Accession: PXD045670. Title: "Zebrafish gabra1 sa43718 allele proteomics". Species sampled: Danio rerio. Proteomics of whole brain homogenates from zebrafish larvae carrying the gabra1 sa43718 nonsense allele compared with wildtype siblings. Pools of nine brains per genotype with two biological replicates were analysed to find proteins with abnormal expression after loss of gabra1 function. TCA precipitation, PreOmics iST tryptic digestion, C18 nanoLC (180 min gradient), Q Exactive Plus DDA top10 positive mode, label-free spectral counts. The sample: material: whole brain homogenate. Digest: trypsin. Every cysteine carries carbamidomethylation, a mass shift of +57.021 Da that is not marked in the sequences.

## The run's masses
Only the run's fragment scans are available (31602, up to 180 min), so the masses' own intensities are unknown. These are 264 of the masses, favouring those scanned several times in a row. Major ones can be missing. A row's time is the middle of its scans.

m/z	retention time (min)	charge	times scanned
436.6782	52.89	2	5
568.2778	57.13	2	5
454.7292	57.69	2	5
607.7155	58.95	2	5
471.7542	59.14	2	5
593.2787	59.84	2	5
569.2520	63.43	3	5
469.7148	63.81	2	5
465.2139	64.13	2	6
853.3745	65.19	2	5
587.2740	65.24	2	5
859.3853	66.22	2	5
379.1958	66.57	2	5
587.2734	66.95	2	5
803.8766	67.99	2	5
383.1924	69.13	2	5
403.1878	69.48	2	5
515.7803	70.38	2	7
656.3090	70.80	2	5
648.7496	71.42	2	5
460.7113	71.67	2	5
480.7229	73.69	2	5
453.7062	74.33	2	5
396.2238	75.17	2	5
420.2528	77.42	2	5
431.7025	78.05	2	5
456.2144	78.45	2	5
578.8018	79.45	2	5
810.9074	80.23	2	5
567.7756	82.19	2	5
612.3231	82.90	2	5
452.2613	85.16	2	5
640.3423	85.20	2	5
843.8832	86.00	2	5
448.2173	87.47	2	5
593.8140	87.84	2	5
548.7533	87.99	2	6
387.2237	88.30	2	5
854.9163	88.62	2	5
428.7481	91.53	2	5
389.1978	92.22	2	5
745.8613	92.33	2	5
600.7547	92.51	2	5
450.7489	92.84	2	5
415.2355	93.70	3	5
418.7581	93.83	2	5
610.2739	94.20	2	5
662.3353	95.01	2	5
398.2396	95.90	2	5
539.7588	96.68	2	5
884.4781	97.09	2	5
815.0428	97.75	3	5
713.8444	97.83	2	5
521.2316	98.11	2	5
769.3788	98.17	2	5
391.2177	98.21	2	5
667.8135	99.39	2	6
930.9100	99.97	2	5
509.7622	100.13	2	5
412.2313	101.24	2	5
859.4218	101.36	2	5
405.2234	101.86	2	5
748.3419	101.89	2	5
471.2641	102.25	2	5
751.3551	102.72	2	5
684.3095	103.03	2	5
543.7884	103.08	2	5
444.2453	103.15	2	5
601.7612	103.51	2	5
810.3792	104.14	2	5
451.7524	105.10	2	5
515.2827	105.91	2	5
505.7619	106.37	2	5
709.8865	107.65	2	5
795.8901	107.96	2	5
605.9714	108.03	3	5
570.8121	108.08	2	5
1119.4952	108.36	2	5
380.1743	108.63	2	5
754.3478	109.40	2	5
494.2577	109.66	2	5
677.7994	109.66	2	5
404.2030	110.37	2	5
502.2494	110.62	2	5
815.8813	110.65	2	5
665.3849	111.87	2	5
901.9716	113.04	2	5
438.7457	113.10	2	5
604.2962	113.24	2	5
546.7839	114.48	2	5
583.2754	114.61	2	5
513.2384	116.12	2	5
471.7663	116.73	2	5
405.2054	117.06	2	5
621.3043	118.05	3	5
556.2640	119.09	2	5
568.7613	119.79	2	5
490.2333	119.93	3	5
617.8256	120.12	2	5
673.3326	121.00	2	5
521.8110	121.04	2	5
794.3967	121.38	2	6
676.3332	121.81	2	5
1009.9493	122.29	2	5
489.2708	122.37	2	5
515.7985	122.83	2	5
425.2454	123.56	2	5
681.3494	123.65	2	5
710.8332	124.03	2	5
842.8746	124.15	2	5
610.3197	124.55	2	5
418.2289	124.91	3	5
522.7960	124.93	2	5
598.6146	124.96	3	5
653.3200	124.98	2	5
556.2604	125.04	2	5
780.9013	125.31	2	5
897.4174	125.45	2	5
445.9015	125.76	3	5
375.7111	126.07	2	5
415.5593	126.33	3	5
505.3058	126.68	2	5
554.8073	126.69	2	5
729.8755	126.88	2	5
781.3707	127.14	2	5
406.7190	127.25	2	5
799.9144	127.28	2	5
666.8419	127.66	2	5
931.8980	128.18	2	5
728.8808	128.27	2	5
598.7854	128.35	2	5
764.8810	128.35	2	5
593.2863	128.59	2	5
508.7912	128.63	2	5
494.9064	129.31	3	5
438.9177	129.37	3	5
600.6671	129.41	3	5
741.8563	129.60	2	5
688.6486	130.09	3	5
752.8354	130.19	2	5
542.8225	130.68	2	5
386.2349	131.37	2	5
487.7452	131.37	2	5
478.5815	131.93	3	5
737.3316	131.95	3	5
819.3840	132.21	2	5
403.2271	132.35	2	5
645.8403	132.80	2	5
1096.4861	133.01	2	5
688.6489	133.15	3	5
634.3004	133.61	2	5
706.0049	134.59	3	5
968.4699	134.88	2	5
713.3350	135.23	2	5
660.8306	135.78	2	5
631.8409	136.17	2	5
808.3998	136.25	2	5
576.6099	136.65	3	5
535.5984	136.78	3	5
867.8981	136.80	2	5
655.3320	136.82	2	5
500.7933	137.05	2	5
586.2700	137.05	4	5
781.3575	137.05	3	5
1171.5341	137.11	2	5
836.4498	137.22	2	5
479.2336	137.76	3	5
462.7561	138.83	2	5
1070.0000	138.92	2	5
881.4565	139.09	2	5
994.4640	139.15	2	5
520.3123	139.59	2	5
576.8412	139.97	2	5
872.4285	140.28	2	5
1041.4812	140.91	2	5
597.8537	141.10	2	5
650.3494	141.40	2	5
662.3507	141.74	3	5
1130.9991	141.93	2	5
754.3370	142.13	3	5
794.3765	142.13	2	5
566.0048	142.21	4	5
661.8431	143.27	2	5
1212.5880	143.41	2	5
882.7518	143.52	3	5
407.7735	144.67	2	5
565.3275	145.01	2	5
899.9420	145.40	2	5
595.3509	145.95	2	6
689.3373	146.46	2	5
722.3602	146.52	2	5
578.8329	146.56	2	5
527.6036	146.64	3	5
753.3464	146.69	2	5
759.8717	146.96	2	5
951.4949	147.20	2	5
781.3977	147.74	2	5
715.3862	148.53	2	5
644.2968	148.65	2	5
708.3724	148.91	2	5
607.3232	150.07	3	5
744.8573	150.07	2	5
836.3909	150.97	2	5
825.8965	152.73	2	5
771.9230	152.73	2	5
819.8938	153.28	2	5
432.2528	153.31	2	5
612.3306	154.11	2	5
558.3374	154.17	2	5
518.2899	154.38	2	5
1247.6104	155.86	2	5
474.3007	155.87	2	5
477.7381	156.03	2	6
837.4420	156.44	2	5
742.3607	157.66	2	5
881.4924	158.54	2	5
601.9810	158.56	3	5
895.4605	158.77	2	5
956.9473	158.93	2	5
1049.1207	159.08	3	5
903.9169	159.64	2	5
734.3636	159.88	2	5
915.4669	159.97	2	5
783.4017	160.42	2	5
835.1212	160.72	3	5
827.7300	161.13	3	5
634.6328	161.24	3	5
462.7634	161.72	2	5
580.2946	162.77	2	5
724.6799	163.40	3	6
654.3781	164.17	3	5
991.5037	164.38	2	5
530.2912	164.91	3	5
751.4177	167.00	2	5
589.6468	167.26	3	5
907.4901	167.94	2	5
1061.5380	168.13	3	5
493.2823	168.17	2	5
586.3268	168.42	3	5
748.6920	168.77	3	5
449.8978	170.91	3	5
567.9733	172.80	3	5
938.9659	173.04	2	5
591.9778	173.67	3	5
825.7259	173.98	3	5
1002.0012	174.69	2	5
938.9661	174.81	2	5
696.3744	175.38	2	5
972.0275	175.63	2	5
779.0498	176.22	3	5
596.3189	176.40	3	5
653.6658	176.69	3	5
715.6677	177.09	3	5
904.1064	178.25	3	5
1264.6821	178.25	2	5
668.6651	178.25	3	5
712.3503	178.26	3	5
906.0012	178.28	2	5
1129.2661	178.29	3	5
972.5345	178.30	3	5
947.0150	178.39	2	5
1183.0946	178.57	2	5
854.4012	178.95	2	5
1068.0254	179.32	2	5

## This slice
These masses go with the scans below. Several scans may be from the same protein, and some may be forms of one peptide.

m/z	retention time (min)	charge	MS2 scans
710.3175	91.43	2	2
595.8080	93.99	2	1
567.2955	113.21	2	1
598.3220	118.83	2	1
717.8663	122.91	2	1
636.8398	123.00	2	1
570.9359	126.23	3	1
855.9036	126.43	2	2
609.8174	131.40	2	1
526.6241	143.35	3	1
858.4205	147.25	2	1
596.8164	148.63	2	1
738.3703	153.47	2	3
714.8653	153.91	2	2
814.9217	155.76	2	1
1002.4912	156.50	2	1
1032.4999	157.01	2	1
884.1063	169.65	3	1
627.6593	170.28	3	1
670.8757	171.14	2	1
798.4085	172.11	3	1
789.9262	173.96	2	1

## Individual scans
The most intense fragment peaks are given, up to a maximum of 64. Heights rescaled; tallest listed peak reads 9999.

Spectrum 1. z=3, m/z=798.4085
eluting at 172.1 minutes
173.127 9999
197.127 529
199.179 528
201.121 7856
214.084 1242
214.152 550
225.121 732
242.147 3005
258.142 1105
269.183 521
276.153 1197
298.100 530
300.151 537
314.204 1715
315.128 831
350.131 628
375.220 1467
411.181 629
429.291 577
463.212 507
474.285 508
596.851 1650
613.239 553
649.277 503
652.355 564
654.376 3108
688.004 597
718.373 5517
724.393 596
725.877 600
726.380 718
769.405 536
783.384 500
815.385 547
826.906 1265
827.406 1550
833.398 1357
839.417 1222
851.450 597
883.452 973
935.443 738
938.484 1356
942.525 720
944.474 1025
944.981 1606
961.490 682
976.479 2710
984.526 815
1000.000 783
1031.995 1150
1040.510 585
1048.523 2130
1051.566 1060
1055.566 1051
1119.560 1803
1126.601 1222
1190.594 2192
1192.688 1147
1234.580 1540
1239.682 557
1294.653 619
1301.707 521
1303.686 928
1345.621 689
ID: SLLQGELSDFLAASKDPM[Oxidation]VVEK - strong, 90%
Fragment assignments:
mz,ion
173.127,a2
201.121,b2
214.152,internal LQ-28
242.147,internal LQ
258.142,y2-18
276.153,y2
300.151,internal GEL
314.204,b3
315.128,internal QGE
350.131,internal SDF
375.220,y3
463.212,internal LSDF
474.285,y4
654.376,y6-64
718.373,y6
725.877,y13^2
726.380,y13^2 isotope
769.405,y7-64
783.384,y14^2
815.385,y7-18
826.906,y15^2
827.406,y15^2 isotope
833.398,y7
851.450,y16-64^2
883.452,y16^2
944.474,y8-17
961.490,y8
976.479,y18^2
984.526,y9-64
1031.995,y19-17^2
1040.510,y19^2
1048.523,y9
1055.566,y10-64
1119.560,y10
1126.601,y11-64
1190.594,y11
1239.682,y12-64
1303.686,y12

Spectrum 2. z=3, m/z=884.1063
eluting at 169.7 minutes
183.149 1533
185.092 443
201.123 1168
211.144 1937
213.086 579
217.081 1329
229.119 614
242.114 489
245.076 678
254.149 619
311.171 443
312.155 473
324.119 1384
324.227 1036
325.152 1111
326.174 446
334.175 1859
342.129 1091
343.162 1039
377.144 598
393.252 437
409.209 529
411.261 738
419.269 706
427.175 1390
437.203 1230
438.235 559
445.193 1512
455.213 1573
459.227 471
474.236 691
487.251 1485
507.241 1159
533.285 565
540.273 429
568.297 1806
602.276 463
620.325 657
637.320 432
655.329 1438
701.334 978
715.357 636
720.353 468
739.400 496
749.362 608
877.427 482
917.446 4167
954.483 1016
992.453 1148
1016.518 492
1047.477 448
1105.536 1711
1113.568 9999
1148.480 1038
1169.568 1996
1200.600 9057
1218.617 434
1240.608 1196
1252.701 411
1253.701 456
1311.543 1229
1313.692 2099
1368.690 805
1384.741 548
ID: TDIDINAPDVDIKAPELDIDGPEGK - strong, 90%
Fragment assignments:
mz,ion
217.081,b2
312.155,b3-18
445.193,b4
487.251,y5
602.276,y6
715.357,y7
954.483,y18^2
1016.518,b19-17^2
1169.568,y11
1240.608,y12
1368.690,y13
Probable co-eluting peptide: EDPLLSPVPASENPFR [z=2] - b2 245.076, b3 342.129, b4 455.213, y4 533.285, b5 568.297, b6 655.329, y6 749.362, y8 917.446, y10 1113.568, y11 1200.600, y12 1313.692

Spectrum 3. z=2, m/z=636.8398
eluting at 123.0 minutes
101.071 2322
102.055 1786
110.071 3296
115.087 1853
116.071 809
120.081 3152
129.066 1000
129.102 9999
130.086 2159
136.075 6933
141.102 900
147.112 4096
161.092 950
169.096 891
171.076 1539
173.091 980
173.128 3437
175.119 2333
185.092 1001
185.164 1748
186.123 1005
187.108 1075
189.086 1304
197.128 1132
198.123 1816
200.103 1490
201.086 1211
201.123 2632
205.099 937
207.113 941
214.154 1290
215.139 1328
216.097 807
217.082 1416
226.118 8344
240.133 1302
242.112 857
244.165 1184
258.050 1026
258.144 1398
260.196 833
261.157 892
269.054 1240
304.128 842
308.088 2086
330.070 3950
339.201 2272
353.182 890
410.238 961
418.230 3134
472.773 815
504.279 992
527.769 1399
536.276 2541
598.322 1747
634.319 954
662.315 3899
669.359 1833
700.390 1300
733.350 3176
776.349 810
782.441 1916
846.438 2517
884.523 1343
ID: TSAEALQLASGPK - strong, 90%
Fragment assignments:
mz,ion
101.071,immonium Q
102.055,immonium E
129.102,y1-18
130.086,y1-17
147.112,y1
161.092,a2
171.076,b2-18
189.086,b2
242.112,b3-18
244.165,y2
700.390,y7
884.523,y9

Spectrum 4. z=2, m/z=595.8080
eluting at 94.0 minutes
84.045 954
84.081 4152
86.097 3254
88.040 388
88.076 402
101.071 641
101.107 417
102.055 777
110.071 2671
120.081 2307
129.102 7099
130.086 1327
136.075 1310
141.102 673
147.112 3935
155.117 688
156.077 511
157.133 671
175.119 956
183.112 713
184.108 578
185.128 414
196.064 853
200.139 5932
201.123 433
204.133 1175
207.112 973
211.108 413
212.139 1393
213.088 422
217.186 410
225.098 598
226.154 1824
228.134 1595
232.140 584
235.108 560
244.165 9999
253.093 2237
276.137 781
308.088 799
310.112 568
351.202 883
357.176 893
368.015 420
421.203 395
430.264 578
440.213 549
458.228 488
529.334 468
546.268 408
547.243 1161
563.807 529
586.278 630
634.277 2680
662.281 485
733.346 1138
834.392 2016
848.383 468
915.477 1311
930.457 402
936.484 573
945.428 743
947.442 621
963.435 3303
ID: M[Oxidation]KGDVDVSVPK - very strong, 99%
Fragment assignments:
mz,ion
84.081,immonium K-17
88.040,immonium D
101.107,immonium K
129.102,y1-18
130.086,y1-17
147.112,y1
212.139,b2-64
226.154,y2-18
244.165,y2
276.137,b2
430.264,y4
529.334,y5
563.807,p-64^2
662.281,b6
848.383,b8
915.477,y9
947.442,b9
Probable co-eluting peptide: NIETVSGEEGR [z=2] - y1 175.119, b2 228.134, y2 232.140, b3 357.176, y5 547.243, y6 634.277, y7 733.346, y8 834.392, y9 963.435

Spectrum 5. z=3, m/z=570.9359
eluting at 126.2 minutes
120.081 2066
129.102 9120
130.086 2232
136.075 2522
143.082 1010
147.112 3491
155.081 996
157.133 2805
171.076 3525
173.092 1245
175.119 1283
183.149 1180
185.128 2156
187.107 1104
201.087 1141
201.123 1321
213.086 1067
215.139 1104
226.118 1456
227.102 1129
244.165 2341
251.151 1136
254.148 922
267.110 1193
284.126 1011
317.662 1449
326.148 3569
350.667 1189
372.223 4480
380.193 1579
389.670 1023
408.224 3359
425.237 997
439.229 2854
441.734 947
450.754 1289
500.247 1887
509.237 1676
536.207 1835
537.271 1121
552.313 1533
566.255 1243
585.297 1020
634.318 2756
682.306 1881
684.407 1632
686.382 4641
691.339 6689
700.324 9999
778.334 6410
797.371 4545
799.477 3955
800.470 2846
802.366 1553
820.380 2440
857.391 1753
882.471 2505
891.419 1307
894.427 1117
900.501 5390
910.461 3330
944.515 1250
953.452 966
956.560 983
ID: IEHEGPDIEGPEGGFK - very strong, 99%
Fragment assignments:
mz,ion
120.081,immonium F
129.102,y1-18
130.086,y1-17
147.112,y1
215.139,a2
317.662,y6^2
380.193,b3
389.670,b7^2
408.224,y4
509.237,b4
537.271,y5
566.255,b5
634.318,y6
691.339,y7
778.334,b7
802.366,y8-18
820.380,y8
891.419,b8
Probable co-eluting peptide: AELRDDPIISTHLTK [z=3] - b2 201.087, b5 585.297, y6 686.382, b6 700.324, b7 797.371, b8 910.461

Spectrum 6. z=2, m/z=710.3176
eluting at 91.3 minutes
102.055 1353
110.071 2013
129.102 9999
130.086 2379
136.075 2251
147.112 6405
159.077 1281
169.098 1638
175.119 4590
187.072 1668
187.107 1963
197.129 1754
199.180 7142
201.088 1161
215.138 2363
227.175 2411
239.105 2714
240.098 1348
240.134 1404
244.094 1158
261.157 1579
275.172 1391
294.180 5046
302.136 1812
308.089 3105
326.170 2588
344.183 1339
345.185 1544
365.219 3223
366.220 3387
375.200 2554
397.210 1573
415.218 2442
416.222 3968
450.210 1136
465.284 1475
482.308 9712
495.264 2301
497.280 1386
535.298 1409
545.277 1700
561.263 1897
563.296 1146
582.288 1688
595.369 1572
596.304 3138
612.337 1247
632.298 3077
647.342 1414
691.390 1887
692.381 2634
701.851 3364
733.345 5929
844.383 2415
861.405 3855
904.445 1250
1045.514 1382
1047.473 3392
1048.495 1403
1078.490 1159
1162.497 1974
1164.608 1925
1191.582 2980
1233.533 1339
ID: VSADGEQTAADAER - strong, 90%
Fragment assignments:
mz,ion
102.055,immonium E
169.098,b2-18
175.119,y1
187.107,b2
240.134,b3-18
244.094,internal ADG
375.200,y3
561.263,y5
632.298,y6
733.345,y7
844.383,y8-17
861.405,y8
1047.473,y10
1162.497,y11
1233.533,y12

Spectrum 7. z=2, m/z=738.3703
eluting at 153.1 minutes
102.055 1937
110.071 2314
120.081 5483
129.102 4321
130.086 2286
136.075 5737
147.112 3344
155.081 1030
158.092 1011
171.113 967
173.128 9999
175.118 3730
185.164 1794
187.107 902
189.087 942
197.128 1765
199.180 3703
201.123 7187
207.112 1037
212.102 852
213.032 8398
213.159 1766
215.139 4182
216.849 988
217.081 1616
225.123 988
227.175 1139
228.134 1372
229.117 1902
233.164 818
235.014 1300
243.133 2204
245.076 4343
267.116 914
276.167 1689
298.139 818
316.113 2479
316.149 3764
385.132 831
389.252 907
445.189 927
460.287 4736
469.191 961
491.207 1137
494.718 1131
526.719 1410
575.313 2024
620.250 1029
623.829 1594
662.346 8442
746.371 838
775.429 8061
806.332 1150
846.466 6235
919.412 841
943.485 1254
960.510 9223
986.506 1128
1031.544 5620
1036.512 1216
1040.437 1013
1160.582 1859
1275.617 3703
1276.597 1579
ID: SLDEANALSDAITR - very strong, 99%
Fragment assignments:
mz,ion
102.055,immonium E
158.092,y1-17
173.128,a2
175.118,y1
197.128,internal IT-18
201.123,b2
215.139,internal IT
217.081,internal DE-28
229.117,internal LD
245.076,internal DE
276.167,y2
298.139,b3-18
316.113,internal DEA
316.149,b3
389.252,y3
445.189,b4
460.287,y4
575.313,y5
662.346,y6
775.429,y7
846.466,y8
943.485,y9-17
960.510,y9
1031.544,y10
1160.582,y11
1275.617,y12

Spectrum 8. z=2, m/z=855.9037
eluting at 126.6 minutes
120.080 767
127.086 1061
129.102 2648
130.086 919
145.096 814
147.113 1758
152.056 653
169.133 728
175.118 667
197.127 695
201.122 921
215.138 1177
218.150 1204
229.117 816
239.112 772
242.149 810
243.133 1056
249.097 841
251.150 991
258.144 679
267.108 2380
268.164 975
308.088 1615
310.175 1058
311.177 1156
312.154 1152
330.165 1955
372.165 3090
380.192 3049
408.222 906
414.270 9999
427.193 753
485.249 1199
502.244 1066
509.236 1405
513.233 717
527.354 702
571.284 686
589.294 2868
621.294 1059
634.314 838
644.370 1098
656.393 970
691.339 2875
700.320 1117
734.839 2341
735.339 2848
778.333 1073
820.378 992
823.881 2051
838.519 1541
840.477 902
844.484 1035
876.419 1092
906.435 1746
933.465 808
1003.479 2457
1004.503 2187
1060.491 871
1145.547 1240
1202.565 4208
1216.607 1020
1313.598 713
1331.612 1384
The same neutral mass as scan 5, at another charge and at about the same time. Shared peaks include scan 5's b3, b4, b7, y1, y4, y6, y7 and y8.
ID: IEHEGPDIEGPEGGFK - very strong, 99%
Fragment assignments:
mz,ion
120.080,immonium F
129.102,y1-18
130.086,y1-17
147.113,y1
215.138,a2
243.133,b2
380.192,b3
408.222,y4
509.236,b4
634.314,y6
691.339,y7
734.839,y14^2
735.339,y14^2 isotope
778.333,b7
820.378,y8
933.465,y9
1145.547,y11
1202.565,y12
1313.598,y13-18
1331.612,y13

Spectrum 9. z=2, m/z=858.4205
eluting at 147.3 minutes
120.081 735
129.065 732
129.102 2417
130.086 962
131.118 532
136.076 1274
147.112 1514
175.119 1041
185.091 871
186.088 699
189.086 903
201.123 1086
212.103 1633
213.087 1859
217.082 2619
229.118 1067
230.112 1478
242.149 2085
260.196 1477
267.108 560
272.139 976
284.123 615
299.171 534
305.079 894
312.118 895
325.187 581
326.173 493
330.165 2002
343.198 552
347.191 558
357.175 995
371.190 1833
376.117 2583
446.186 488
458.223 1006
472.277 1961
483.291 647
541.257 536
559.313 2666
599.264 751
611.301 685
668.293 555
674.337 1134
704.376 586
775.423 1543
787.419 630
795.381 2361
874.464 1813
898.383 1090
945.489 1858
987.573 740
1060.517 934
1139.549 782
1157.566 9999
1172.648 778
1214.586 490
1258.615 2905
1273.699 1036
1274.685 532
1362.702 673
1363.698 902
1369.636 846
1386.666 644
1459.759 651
ID: TDIQTPDASLDSPDLK - very strong, 99%
Fragment assignments:
mz,ion
129.102,y1-18
130.086,y1-17
147.112,y1
185.091,internal SP
189.086,a2
201.123,internal SL
212.103,internal QT-18
213.087,internal PD
217.082,b2
229.118,internal DI
230.112,internal QT
242.149,internal IQ
260.196,y2
284.123,internal PDA
325.187,internal IQT-18
326.173,internal PDL
330.165,b3
343.198,internal IQT
357.175,internal DIQ
458.223,b4
472.277,y4
541.257,b5-18
559.313,y5
599.264,internal PDASLD
674.337,y6
787.419,y7
945.489,y9
1060.517,y10
1139.549,y11-18
1157.566,y11
1258.615,y12
1369.636,y13-17
1386.666,y13

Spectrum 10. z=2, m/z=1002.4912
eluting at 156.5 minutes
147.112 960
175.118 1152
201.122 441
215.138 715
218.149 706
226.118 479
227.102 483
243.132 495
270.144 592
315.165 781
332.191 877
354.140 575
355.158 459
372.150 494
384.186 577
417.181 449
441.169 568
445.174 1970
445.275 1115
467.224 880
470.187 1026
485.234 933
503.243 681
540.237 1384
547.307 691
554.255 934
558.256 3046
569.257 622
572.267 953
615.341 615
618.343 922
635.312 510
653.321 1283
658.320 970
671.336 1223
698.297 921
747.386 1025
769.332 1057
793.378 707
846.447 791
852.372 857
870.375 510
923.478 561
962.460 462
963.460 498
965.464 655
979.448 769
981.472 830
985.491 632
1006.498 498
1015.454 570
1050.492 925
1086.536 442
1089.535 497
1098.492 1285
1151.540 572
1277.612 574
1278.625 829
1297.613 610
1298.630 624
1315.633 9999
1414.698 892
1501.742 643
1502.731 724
ID: TSGGSLSVPEQDVEATIDAK - very strong, 99%
Fragment assignments:
mz,ion
147.112,y1
201.122,y2-17
215.138,internal TI
218.149,y2
227.102,internal PE
315.165,y3-18
355.158,internal PEQ
372.150,b5-18
470.187,internal PEQD
485.234,b6-18
503.243,b6
547.307,y5
569.257,internal PEQDV
572.267,b7-18
618.343,y6
658.320,y12^2
671.336,b8-18
698.297,internal PEQDVE
747.386,y7
846.447,y8
1089.535,y10
1297.613,y12-18
1315.633,y12
1414.698,y13
1501.742,y14

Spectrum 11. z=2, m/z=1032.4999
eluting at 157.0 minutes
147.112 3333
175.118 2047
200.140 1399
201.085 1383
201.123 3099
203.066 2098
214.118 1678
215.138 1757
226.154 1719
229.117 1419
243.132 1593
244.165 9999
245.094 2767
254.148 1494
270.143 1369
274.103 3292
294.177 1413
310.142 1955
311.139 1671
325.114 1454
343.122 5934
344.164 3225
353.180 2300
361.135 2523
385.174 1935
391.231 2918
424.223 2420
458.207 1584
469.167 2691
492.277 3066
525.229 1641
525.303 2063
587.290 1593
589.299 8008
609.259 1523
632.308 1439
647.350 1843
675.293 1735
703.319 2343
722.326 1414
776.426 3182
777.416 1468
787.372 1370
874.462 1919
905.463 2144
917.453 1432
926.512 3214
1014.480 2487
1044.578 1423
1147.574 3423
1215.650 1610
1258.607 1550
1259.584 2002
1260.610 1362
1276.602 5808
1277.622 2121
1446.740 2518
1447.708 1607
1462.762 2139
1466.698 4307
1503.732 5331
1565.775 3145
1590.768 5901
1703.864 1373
ID: SDASLSGGIENQEGNLTFPK - very strong, 99%
Fragment assignments:
mz,ion
147.112,y1
201.123,internal SL
203.066,b2
215.138,internal LT
226.154,y2-18
243.132,internal IE
244.165,y2
274.103,b3
343.122,b4-18
361.135,b4
391.231,y3
492.277,y4
675.293,b8
776.426,y7
787.372,y15-17^2
905.463,y8
1147.574,y10
1258.607,y11-18
1259.584,y11-17
1276.602,y11
1446.740,y13
1503.732,y14
1590.768,y15
1703.864,y16

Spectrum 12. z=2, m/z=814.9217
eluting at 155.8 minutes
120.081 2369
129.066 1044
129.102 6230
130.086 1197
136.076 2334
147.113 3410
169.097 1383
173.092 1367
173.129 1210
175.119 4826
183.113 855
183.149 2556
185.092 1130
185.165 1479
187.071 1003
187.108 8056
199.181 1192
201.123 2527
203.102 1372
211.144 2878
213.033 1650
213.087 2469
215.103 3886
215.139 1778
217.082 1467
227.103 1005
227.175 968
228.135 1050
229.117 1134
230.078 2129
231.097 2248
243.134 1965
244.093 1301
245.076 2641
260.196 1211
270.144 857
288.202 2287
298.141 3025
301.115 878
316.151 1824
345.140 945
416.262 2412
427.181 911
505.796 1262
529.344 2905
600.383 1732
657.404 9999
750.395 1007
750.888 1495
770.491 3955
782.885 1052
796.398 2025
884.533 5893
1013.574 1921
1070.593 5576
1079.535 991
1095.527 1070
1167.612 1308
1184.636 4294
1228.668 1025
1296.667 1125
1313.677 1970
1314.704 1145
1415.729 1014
ID: DVTENGENLGALQLR - strong, 90%
Fragment assignments:
mz,ion
129.066,internal GA
173.129,internal VT-28
175.119,y1
183.113,internal VT-18
187.071,internal GE
187.108,a2
201.123,internal VT
203.102,internal TE-28
213.087,internal TE-18
215.103,b2
228.135,internal NL
231.097,internal TE
244.093,internal EN
288.202,y2
298.141,b3-18
301.115,internal ENG
316.151,b3
345.140,internal TEN
416.262,y3
427.181,b4-18
529.344,y4
600.383,y5
657.404,y6
770.491,y7
884.533,y8
1013.574,y9
1070.593,y10
1167.612,y11-17
1184.636,y11
1296.667,y12-17
1313.677,y12

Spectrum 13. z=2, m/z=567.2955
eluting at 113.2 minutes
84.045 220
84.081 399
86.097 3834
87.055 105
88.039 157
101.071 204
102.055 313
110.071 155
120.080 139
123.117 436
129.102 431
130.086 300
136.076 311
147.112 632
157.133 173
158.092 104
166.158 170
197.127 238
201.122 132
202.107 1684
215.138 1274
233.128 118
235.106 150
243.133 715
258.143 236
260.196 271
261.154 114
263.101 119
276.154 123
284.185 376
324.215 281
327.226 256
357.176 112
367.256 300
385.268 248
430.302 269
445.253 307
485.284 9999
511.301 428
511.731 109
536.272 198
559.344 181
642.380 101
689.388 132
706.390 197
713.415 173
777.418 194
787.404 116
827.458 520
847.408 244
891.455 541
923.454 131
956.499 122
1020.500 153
ID: LENAM[Oxidation]EGLIK - very strong, 99%
Fragment assignments:
mz,ion
84.045,immonium E-18
84.081,immonium K-17
86.097,immonium L/I
87.055,immonium N
102.055,immonium E
129.102,y1-18
130.086,y1-17
147.112,y1
215.138,a2
243.133,b2
260.196,y2
357.176,b3
430.302,y4
559.344,y5
642.380,y6-64
713.415,y7-64
777.418,y7
827.458,y8-64
891.455,y8
956.499,y9-64
1020.500,y9

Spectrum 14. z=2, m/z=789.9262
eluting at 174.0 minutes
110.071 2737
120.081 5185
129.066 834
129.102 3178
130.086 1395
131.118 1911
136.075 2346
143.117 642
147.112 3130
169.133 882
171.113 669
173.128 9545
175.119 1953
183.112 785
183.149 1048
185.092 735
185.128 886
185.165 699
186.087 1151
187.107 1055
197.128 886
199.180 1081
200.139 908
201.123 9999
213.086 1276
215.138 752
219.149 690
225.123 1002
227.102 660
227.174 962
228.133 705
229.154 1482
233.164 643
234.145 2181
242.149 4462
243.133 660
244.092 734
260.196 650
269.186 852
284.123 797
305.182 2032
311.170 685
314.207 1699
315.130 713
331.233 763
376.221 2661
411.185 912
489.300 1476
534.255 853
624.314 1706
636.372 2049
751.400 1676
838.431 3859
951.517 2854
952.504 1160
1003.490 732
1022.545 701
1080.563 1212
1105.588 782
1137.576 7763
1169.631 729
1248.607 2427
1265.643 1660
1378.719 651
Compared with scan 1, the neutral mass is about 814.37 Da lighter. Recurring here: scan 1's b2 and b3. Moved by the same mass: scan 1's y11 to 376.221 (y4 here).
ID: SLLQGELSDFLAASK - very strong, 99%
Fragment assignments:
mz,ion
120.081,immonium F
129.102,y1-18
130.086,y1-17
147.112,y1
173.128,a2
183.112,b2-18
185.128,internal LA
186.087,internal QG
199.180,internal LL-28
201.123,b2
215.138,internal EL-28
225.123,internal EL-18
227.174,internal LL
234.145,y2
242.149,internal LQ
243.133,internal EL
305.182,y3
314.207,b3
315.130,internal QGE
376.221,y4
489.300,y5
624.314,y12-18^2
636.372,y6
751.400,y7
838.431,y8
951.517,y9
1080.563,y10
1137.576,y11
1248.607,y12-17
1265.643,y12
1378.719,y13

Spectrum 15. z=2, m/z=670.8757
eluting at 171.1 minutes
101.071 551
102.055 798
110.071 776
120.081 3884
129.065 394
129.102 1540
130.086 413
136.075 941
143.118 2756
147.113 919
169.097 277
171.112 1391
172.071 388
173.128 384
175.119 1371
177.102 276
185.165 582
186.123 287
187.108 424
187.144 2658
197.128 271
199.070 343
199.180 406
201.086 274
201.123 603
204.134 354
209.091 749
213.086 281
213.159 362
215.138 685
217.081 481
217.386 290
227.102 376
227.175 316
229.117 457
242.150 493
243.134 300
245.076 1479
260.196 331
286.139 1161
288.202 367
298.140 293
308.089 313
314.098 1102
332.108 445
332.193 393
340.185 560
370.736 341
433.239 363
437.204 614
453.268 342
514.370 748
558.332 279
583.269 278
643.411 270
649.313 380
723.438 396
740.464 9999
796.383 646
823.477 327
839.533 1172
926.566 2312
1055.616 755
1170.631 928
ID: GLDESVPELLLR - very strong, 99%
Fragment assignments:
mz,ion
102.055,immonium E
143.118,a2
169.097,internal SV-18
171.112,b2
175.119,y1
187.108,internal SV
197.128,internal VP
199.070,internal ES-18
199.180,internal LL-28
201.123,internal LD-28
209.091,internal PE-18
215.138,internal EL-28
217.081,internal ES
227.102,internal PE
227.175,internal LL
229.117,internal LD
243.134,internal EL
245.076,internal DE
286.139,b3
288.202,y2
314.098,internal DES-18
332.108,internal DES
340.185,internal PEL
370.736,y6^2
453.268,internal PELL
514.370,y4
583.269,b6-18
643.411,y5
723.438,y6-17
740.464,y6
839.533,y7
926.566,y8
1055.616,y9
1170.631,y10

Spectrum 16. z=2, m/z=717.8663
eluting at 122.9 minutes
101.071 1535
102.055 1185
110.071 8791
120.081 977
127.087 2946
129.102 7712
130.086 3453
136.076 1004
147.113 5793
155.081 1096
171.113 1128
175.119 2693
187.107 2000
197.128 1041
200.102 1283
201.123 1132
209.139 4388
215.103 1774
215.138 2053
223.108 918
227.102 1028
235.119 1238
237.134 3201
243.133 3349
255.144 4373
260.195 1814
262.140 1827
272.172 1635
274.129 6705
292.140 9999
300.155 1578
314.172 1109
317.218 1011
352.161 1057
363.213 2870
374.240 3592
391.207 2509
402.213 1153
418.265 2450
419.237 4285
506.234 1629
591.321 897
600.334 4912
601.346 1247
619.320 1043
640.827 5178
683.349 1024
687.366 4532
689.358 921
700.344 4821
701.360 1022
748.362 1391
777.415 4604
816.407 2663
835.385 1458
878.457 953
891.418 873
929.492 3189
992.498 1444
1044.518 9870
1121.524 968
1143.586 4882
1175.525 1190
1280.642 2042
ID: GPHVDLESPEGGLK - very strong, 99%
Fragment assignments:
mz,ion
102.055,immonium E
110.071,immonium H
127.087,a2
129.102,y1-18
130.086,y1-17
147.113,y1
155.081,b2
171.113,internal GL
187.107,internal VD-28
209.139,internal HV-28
215.103,internal VD
215.138,internal LE-28
227.102,internal PE
235.119,internal PH
237.134,internal HV
243.133,internal LE
260.195,y2
274.129,b3-18
292.140,b3
317.218,y3
352.161,internal HVD
363.213,a4
374.240,y4
391.207,b4
506.234,b5
591.321,a6
600.334,y6
619.320,b6
640.827,y12^2
687.366,y7
689.358,y13^2
748.362,b7
816.407,y8
835.385,b8
929.492,y9
1044.518,y10
1143.586,y11
1175.525,b12
1280.642,y12

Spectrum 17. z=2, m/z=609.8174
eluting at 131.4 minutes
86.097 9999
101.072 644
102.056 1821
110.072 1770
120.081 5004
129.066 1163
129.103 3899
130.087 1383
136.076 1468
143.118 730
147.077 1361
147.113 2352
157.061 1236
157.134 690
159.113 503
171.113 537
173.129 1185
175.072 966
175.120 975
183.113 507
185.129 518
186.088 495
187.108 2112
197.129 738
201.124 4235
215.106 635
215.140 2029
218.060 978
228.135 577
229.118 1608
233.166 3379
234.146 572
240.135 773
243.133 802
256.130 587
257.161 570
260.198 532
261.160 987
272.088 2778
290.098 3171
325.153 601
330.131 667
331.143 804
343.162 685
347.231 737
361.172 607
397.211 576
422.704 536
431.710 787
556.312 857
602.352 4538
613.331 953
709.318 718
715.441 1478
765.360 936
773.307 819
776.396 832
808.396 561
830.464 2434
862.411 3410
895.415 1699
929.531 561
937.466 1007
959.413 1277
ID: SSDVDLPSASLK - very strong, 99%
Fragment assignments:
mz,ion
86.097,immonium L/I
129.103,y1-18
130.087,y1-17
147.077,a2
147.113,y1
157.061,b2-18
175.072,b2
256.130,internal PSA
260.198,y2
272.088,b3-18
290.098,b3
330.131,internal DVD
343.162,internal PSAS
347.231,y3
602.352,y6
715.441,y7
830.464,y8
929.531,y9

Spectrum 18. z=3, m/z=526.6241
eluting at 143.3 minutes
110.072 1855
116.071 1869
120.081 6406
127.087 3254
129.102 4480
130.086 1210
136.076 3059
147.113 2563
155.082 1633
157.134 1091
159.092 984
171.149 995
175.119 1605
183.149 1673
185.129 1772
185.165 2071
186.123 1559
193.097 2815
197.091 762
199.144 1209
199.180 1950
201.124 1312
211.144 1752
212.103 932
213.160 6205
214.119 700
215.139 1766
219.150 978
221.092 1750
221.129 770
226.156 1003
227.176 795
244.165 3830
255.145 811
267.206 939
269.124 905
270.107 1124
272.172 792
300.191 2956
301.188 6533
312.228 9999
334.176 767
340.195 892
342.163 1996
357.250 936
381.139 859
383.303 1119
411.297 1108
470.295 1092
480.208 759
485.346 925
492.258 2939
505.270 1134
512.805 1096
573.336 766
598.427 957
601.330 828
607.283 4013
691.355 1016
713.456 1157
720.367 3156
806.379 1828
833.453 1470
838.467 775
ID: GPNVEGPDVDIKLPK - very strong, 99%
Fragment assignments:
mz,ion
127.087,a2
129.102,y1-18
130.086,y1-17
147.113,y1
155.082,b2
226.156,y2-18
244.165,y2
269.124,b3
357.250,y3
480.208,b5-17
485.346,y4
512.805,y9^2
598.427,y5
713.456,y6

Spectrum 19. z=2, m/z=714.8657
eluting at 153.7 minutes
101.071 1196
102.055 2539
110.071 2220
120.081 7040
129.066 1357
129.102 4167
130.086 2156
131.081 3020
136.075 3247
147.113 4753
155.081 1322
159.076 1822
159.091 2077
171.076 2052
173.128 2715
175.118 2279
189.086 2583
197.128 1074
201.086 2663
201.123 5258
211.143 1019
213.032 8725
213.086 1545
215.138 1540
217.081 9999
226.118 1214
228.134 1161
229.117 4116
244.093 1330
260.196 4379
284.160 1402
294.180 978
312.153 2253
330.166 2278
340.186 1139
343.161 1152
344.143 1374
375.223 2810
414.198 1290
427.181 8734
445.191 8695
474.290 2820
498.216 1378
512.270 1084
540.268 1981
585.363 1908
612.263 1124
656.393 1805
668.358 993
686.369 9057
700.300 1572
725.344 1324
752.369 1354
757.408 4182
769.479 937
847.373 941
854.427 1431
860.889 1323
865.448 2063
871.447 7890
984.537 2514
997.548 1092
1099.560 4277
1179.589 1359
Compared with scan 2, this peptide measures about 1221.58 Da lighter. The peaks in common include scan 2's b2 and b4. Moved by the same mass: scan 2's y13 to 147.113 (y1 here).
ID: TDIDINAPDVDIK - very strong, 99%
Fragment assignments:
mz,ion
129.102,y1-18
130.086,y1-17
147.113,y1
189.086,a2
201.123,internal DI-28
213.086,internal PD
217.081,b2
228.134,internal IN
229.117,internal DI
260.196,y2
312.153,b3-18
330.166,b3
343.161,internal DIN
344.143,internal DID
375.223,y3
414.198,internal DINA
427.181,b4-18
445.191,b4
474.290,y4
540.268,b5-18
668.358,y6-18
686.369,y6
725.344,b7-18
757.408,y7
854.427,y8-17
871.447,y8
984.537,y9
1099.560,y10

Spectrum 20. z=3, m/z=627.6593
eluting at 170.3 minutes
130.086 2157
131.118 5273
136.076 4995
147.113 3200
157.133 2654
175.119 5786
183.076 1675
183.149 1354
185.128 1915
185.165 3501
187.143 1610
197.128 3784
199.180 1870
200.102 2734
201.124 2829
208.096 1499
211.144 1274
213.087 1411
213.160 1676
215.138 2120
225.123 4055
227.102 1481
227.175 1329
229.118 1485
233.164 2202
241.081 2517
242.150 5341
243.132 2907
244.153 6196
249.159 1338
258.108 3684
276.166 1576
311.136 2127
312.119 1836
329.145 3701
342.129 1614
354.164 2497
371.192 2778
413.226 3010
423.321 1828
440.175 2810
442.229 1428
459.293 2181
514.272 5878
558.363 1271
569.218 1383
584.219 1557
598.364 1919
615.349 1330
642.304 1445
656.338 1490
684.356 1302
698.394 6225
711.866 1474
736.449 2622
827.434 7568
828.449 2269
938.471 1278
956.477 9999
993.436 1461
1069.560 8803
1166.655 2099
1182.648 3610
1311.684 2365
ID: LQEAQELLEEALTHTR - very strong, 99%
Fragment assignments:
mz,ion
157.133,internal AL-28
175.119,y1
185.128,internal AL
187.143,internal LT-28
197.128,internal LT-18
199.180,internal LL-28
200.102,internal AQ
215.138,internal LT
225.123,b2-17
227.175,internal LL
242.150,b2
243.132,internal EL
258.108,internal QE
276.166,y2
311.136,internal QEA-18
329.145,internal QEA
354.164,b3-17
371.192,b3
413.226,y3
442.229,b4
514.272,y4
698.394,y6
711.866,y12-17^2
827.434,y7
938.471,y8-18
956.477,y8
1069.560,y9
1182.648,y10
1311.684,y11

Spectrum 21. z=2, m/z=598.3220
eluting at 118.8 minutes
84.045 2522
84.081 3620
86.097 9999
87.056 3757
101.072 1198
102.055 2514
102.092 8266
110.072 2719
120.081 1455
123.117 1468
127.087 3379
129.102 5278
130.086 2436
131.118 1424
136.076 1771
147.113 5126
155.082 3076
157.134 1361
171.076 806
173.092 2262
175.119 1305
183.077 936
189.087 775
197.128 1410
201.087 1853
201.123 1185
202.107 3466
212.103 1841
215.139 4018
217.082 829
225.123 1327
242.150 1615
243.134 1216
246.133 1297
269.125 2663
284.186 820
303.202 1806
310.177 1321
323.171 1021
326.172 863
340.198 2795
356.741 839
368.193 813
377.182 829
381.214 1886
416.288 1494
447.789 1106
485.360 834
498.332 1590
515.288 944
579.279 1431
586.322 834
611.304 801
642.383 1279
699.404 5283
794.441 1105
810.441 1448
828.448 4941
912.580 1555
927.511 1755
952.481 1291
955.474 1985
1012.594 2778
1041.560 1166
ID: GPNVEGPEIGVK - very strong, 99%
Fragment assignments:
mz,ion
84.045,immonium E-18
84.081,immonium K-17
86.097,immonium L/I
87.056,immonium N
102.055,immonium E
127.087,a2
129.102,y1-18
130.086,y1-17
147.113,y1
155.082,b2
269.125,b3
303.202,y3
340.198,a4
368.193,b4
416.288,y4
642.383,y6
699.404,y7
810.441,y8-18
828.448,y8
927.511,y9
1041.560,y10

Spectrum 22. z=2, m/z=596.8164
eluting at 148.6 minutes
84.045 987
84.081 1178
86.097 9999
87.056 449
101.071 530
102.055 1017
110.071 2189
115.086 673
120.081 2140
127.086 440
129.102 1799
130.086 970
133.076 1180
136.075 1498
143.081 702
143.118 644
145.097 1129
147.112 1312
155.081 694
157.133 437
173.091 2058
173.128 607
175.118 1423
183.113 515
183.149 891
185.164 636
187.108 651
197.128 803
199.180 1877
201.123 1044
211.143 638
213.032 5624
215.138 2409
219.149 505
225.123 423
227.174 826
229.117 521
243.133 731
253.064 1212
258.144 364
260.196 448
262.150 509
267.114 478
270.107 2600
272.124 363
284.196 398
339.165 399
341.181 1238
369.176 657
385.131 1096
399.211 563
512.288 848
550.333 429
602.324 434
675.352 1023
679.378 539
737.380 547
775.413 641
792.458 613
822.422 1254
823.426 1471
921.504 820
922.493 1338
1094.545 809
ID: AAEELELYVR - very strong, 99%
Fragment assignments:
mz,ion
84.045,immonium E-18
86.097,immonium L/I
102.055,immonium E
115.086,a2
136.075,immonium Y
143.081,b2
175.118,y1
272.124,b3
550.333,y4
679.378,y5
792.458,y6
921.504,y7

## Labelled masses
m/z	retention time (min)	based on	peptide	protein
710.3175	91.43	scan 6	VSADGEQTAADAER	lama2
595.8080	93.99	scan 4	M[Oxidation]KGDVDVSVPK	ahnak
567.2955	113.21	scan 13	LENAM[Oxidation]EGLIK	s100a1
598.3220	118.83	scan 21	GPNVEGPEIGVK	ahnak
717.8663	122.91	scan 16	GPHVDLESPEGGLK	ahnak
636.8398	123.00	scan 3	TSAEALQLASGPK	lama2
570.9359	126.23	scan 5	IEHEGPDIEGPEGGFK	ahnak
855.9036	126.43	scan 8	IEHEGPDIEGPEGGFK	ahnak
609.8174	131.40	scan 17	SSDVDLPSASLK	ahnak
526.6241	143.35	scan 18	GPNVEGPDVDIKLPK	ahnak
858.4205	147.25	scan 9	TDIQTPDASLDSPDLK	ahnak
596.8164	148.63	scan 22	AAEELELYVR	lama2
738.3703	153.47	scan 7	SLDEANALSDAITR	lama2
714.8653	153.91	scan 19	TDIDINAPDVDIK	ahnak
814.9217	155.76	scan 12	DVTENGENLGALQLR	lama2
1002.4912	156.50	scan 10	TSGGSLSVPEQDVEATIDAK	ahnak
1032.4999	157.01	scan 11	SDASLSGGIENQEGNLTFPK	ahnak
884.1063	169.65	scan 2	TDIDINAPDVDIKAPELDIDGPEGK	ahnak
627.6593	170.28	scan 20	LQEAQELLEEALTHTR	lama2
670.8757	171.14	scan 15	GLDESVPELLLR	lama2
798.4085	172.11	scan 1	SLLQGELSDFLAASKDPM[Oxidation]VVEK	s100a1
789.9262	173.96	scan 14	SLLQGELSDFLAASK	s100a1

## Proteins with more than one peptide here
- Scans 1, 13 and 14: 3 peptides of Protein S100-A1 isoform X1 (s100a1, A0AC58HGB7). These scans cover residues 5-14 and 36-57 of its 96 residues.
- Scans 2, 4, 5, 8, 9, 10, 11, 16, 17, 18, 19 and 21: 11 peptides of AHNAK nucleoprotein (ahnak, F1QZ50). These scans cover residues 5172-5187, 5215-5239, 5269-5279, 5570-5581, 5685-5699, 5776-5789, 5859-5878, 6008-6035 and 6153-6172 of its 6417 residues.
- Scans 3, 6, 7, 12, 15, 20 and 22: 7 peptides of Laminin subunit alpha-2 isoform X1 (lama2, A0AC58I1T2). These scans cover residues 1721-1734, 1738-1747, 1847-1862, 1902-1915, 1944-1955, 2011-2023 and 2050-2064 of its 3211 residues.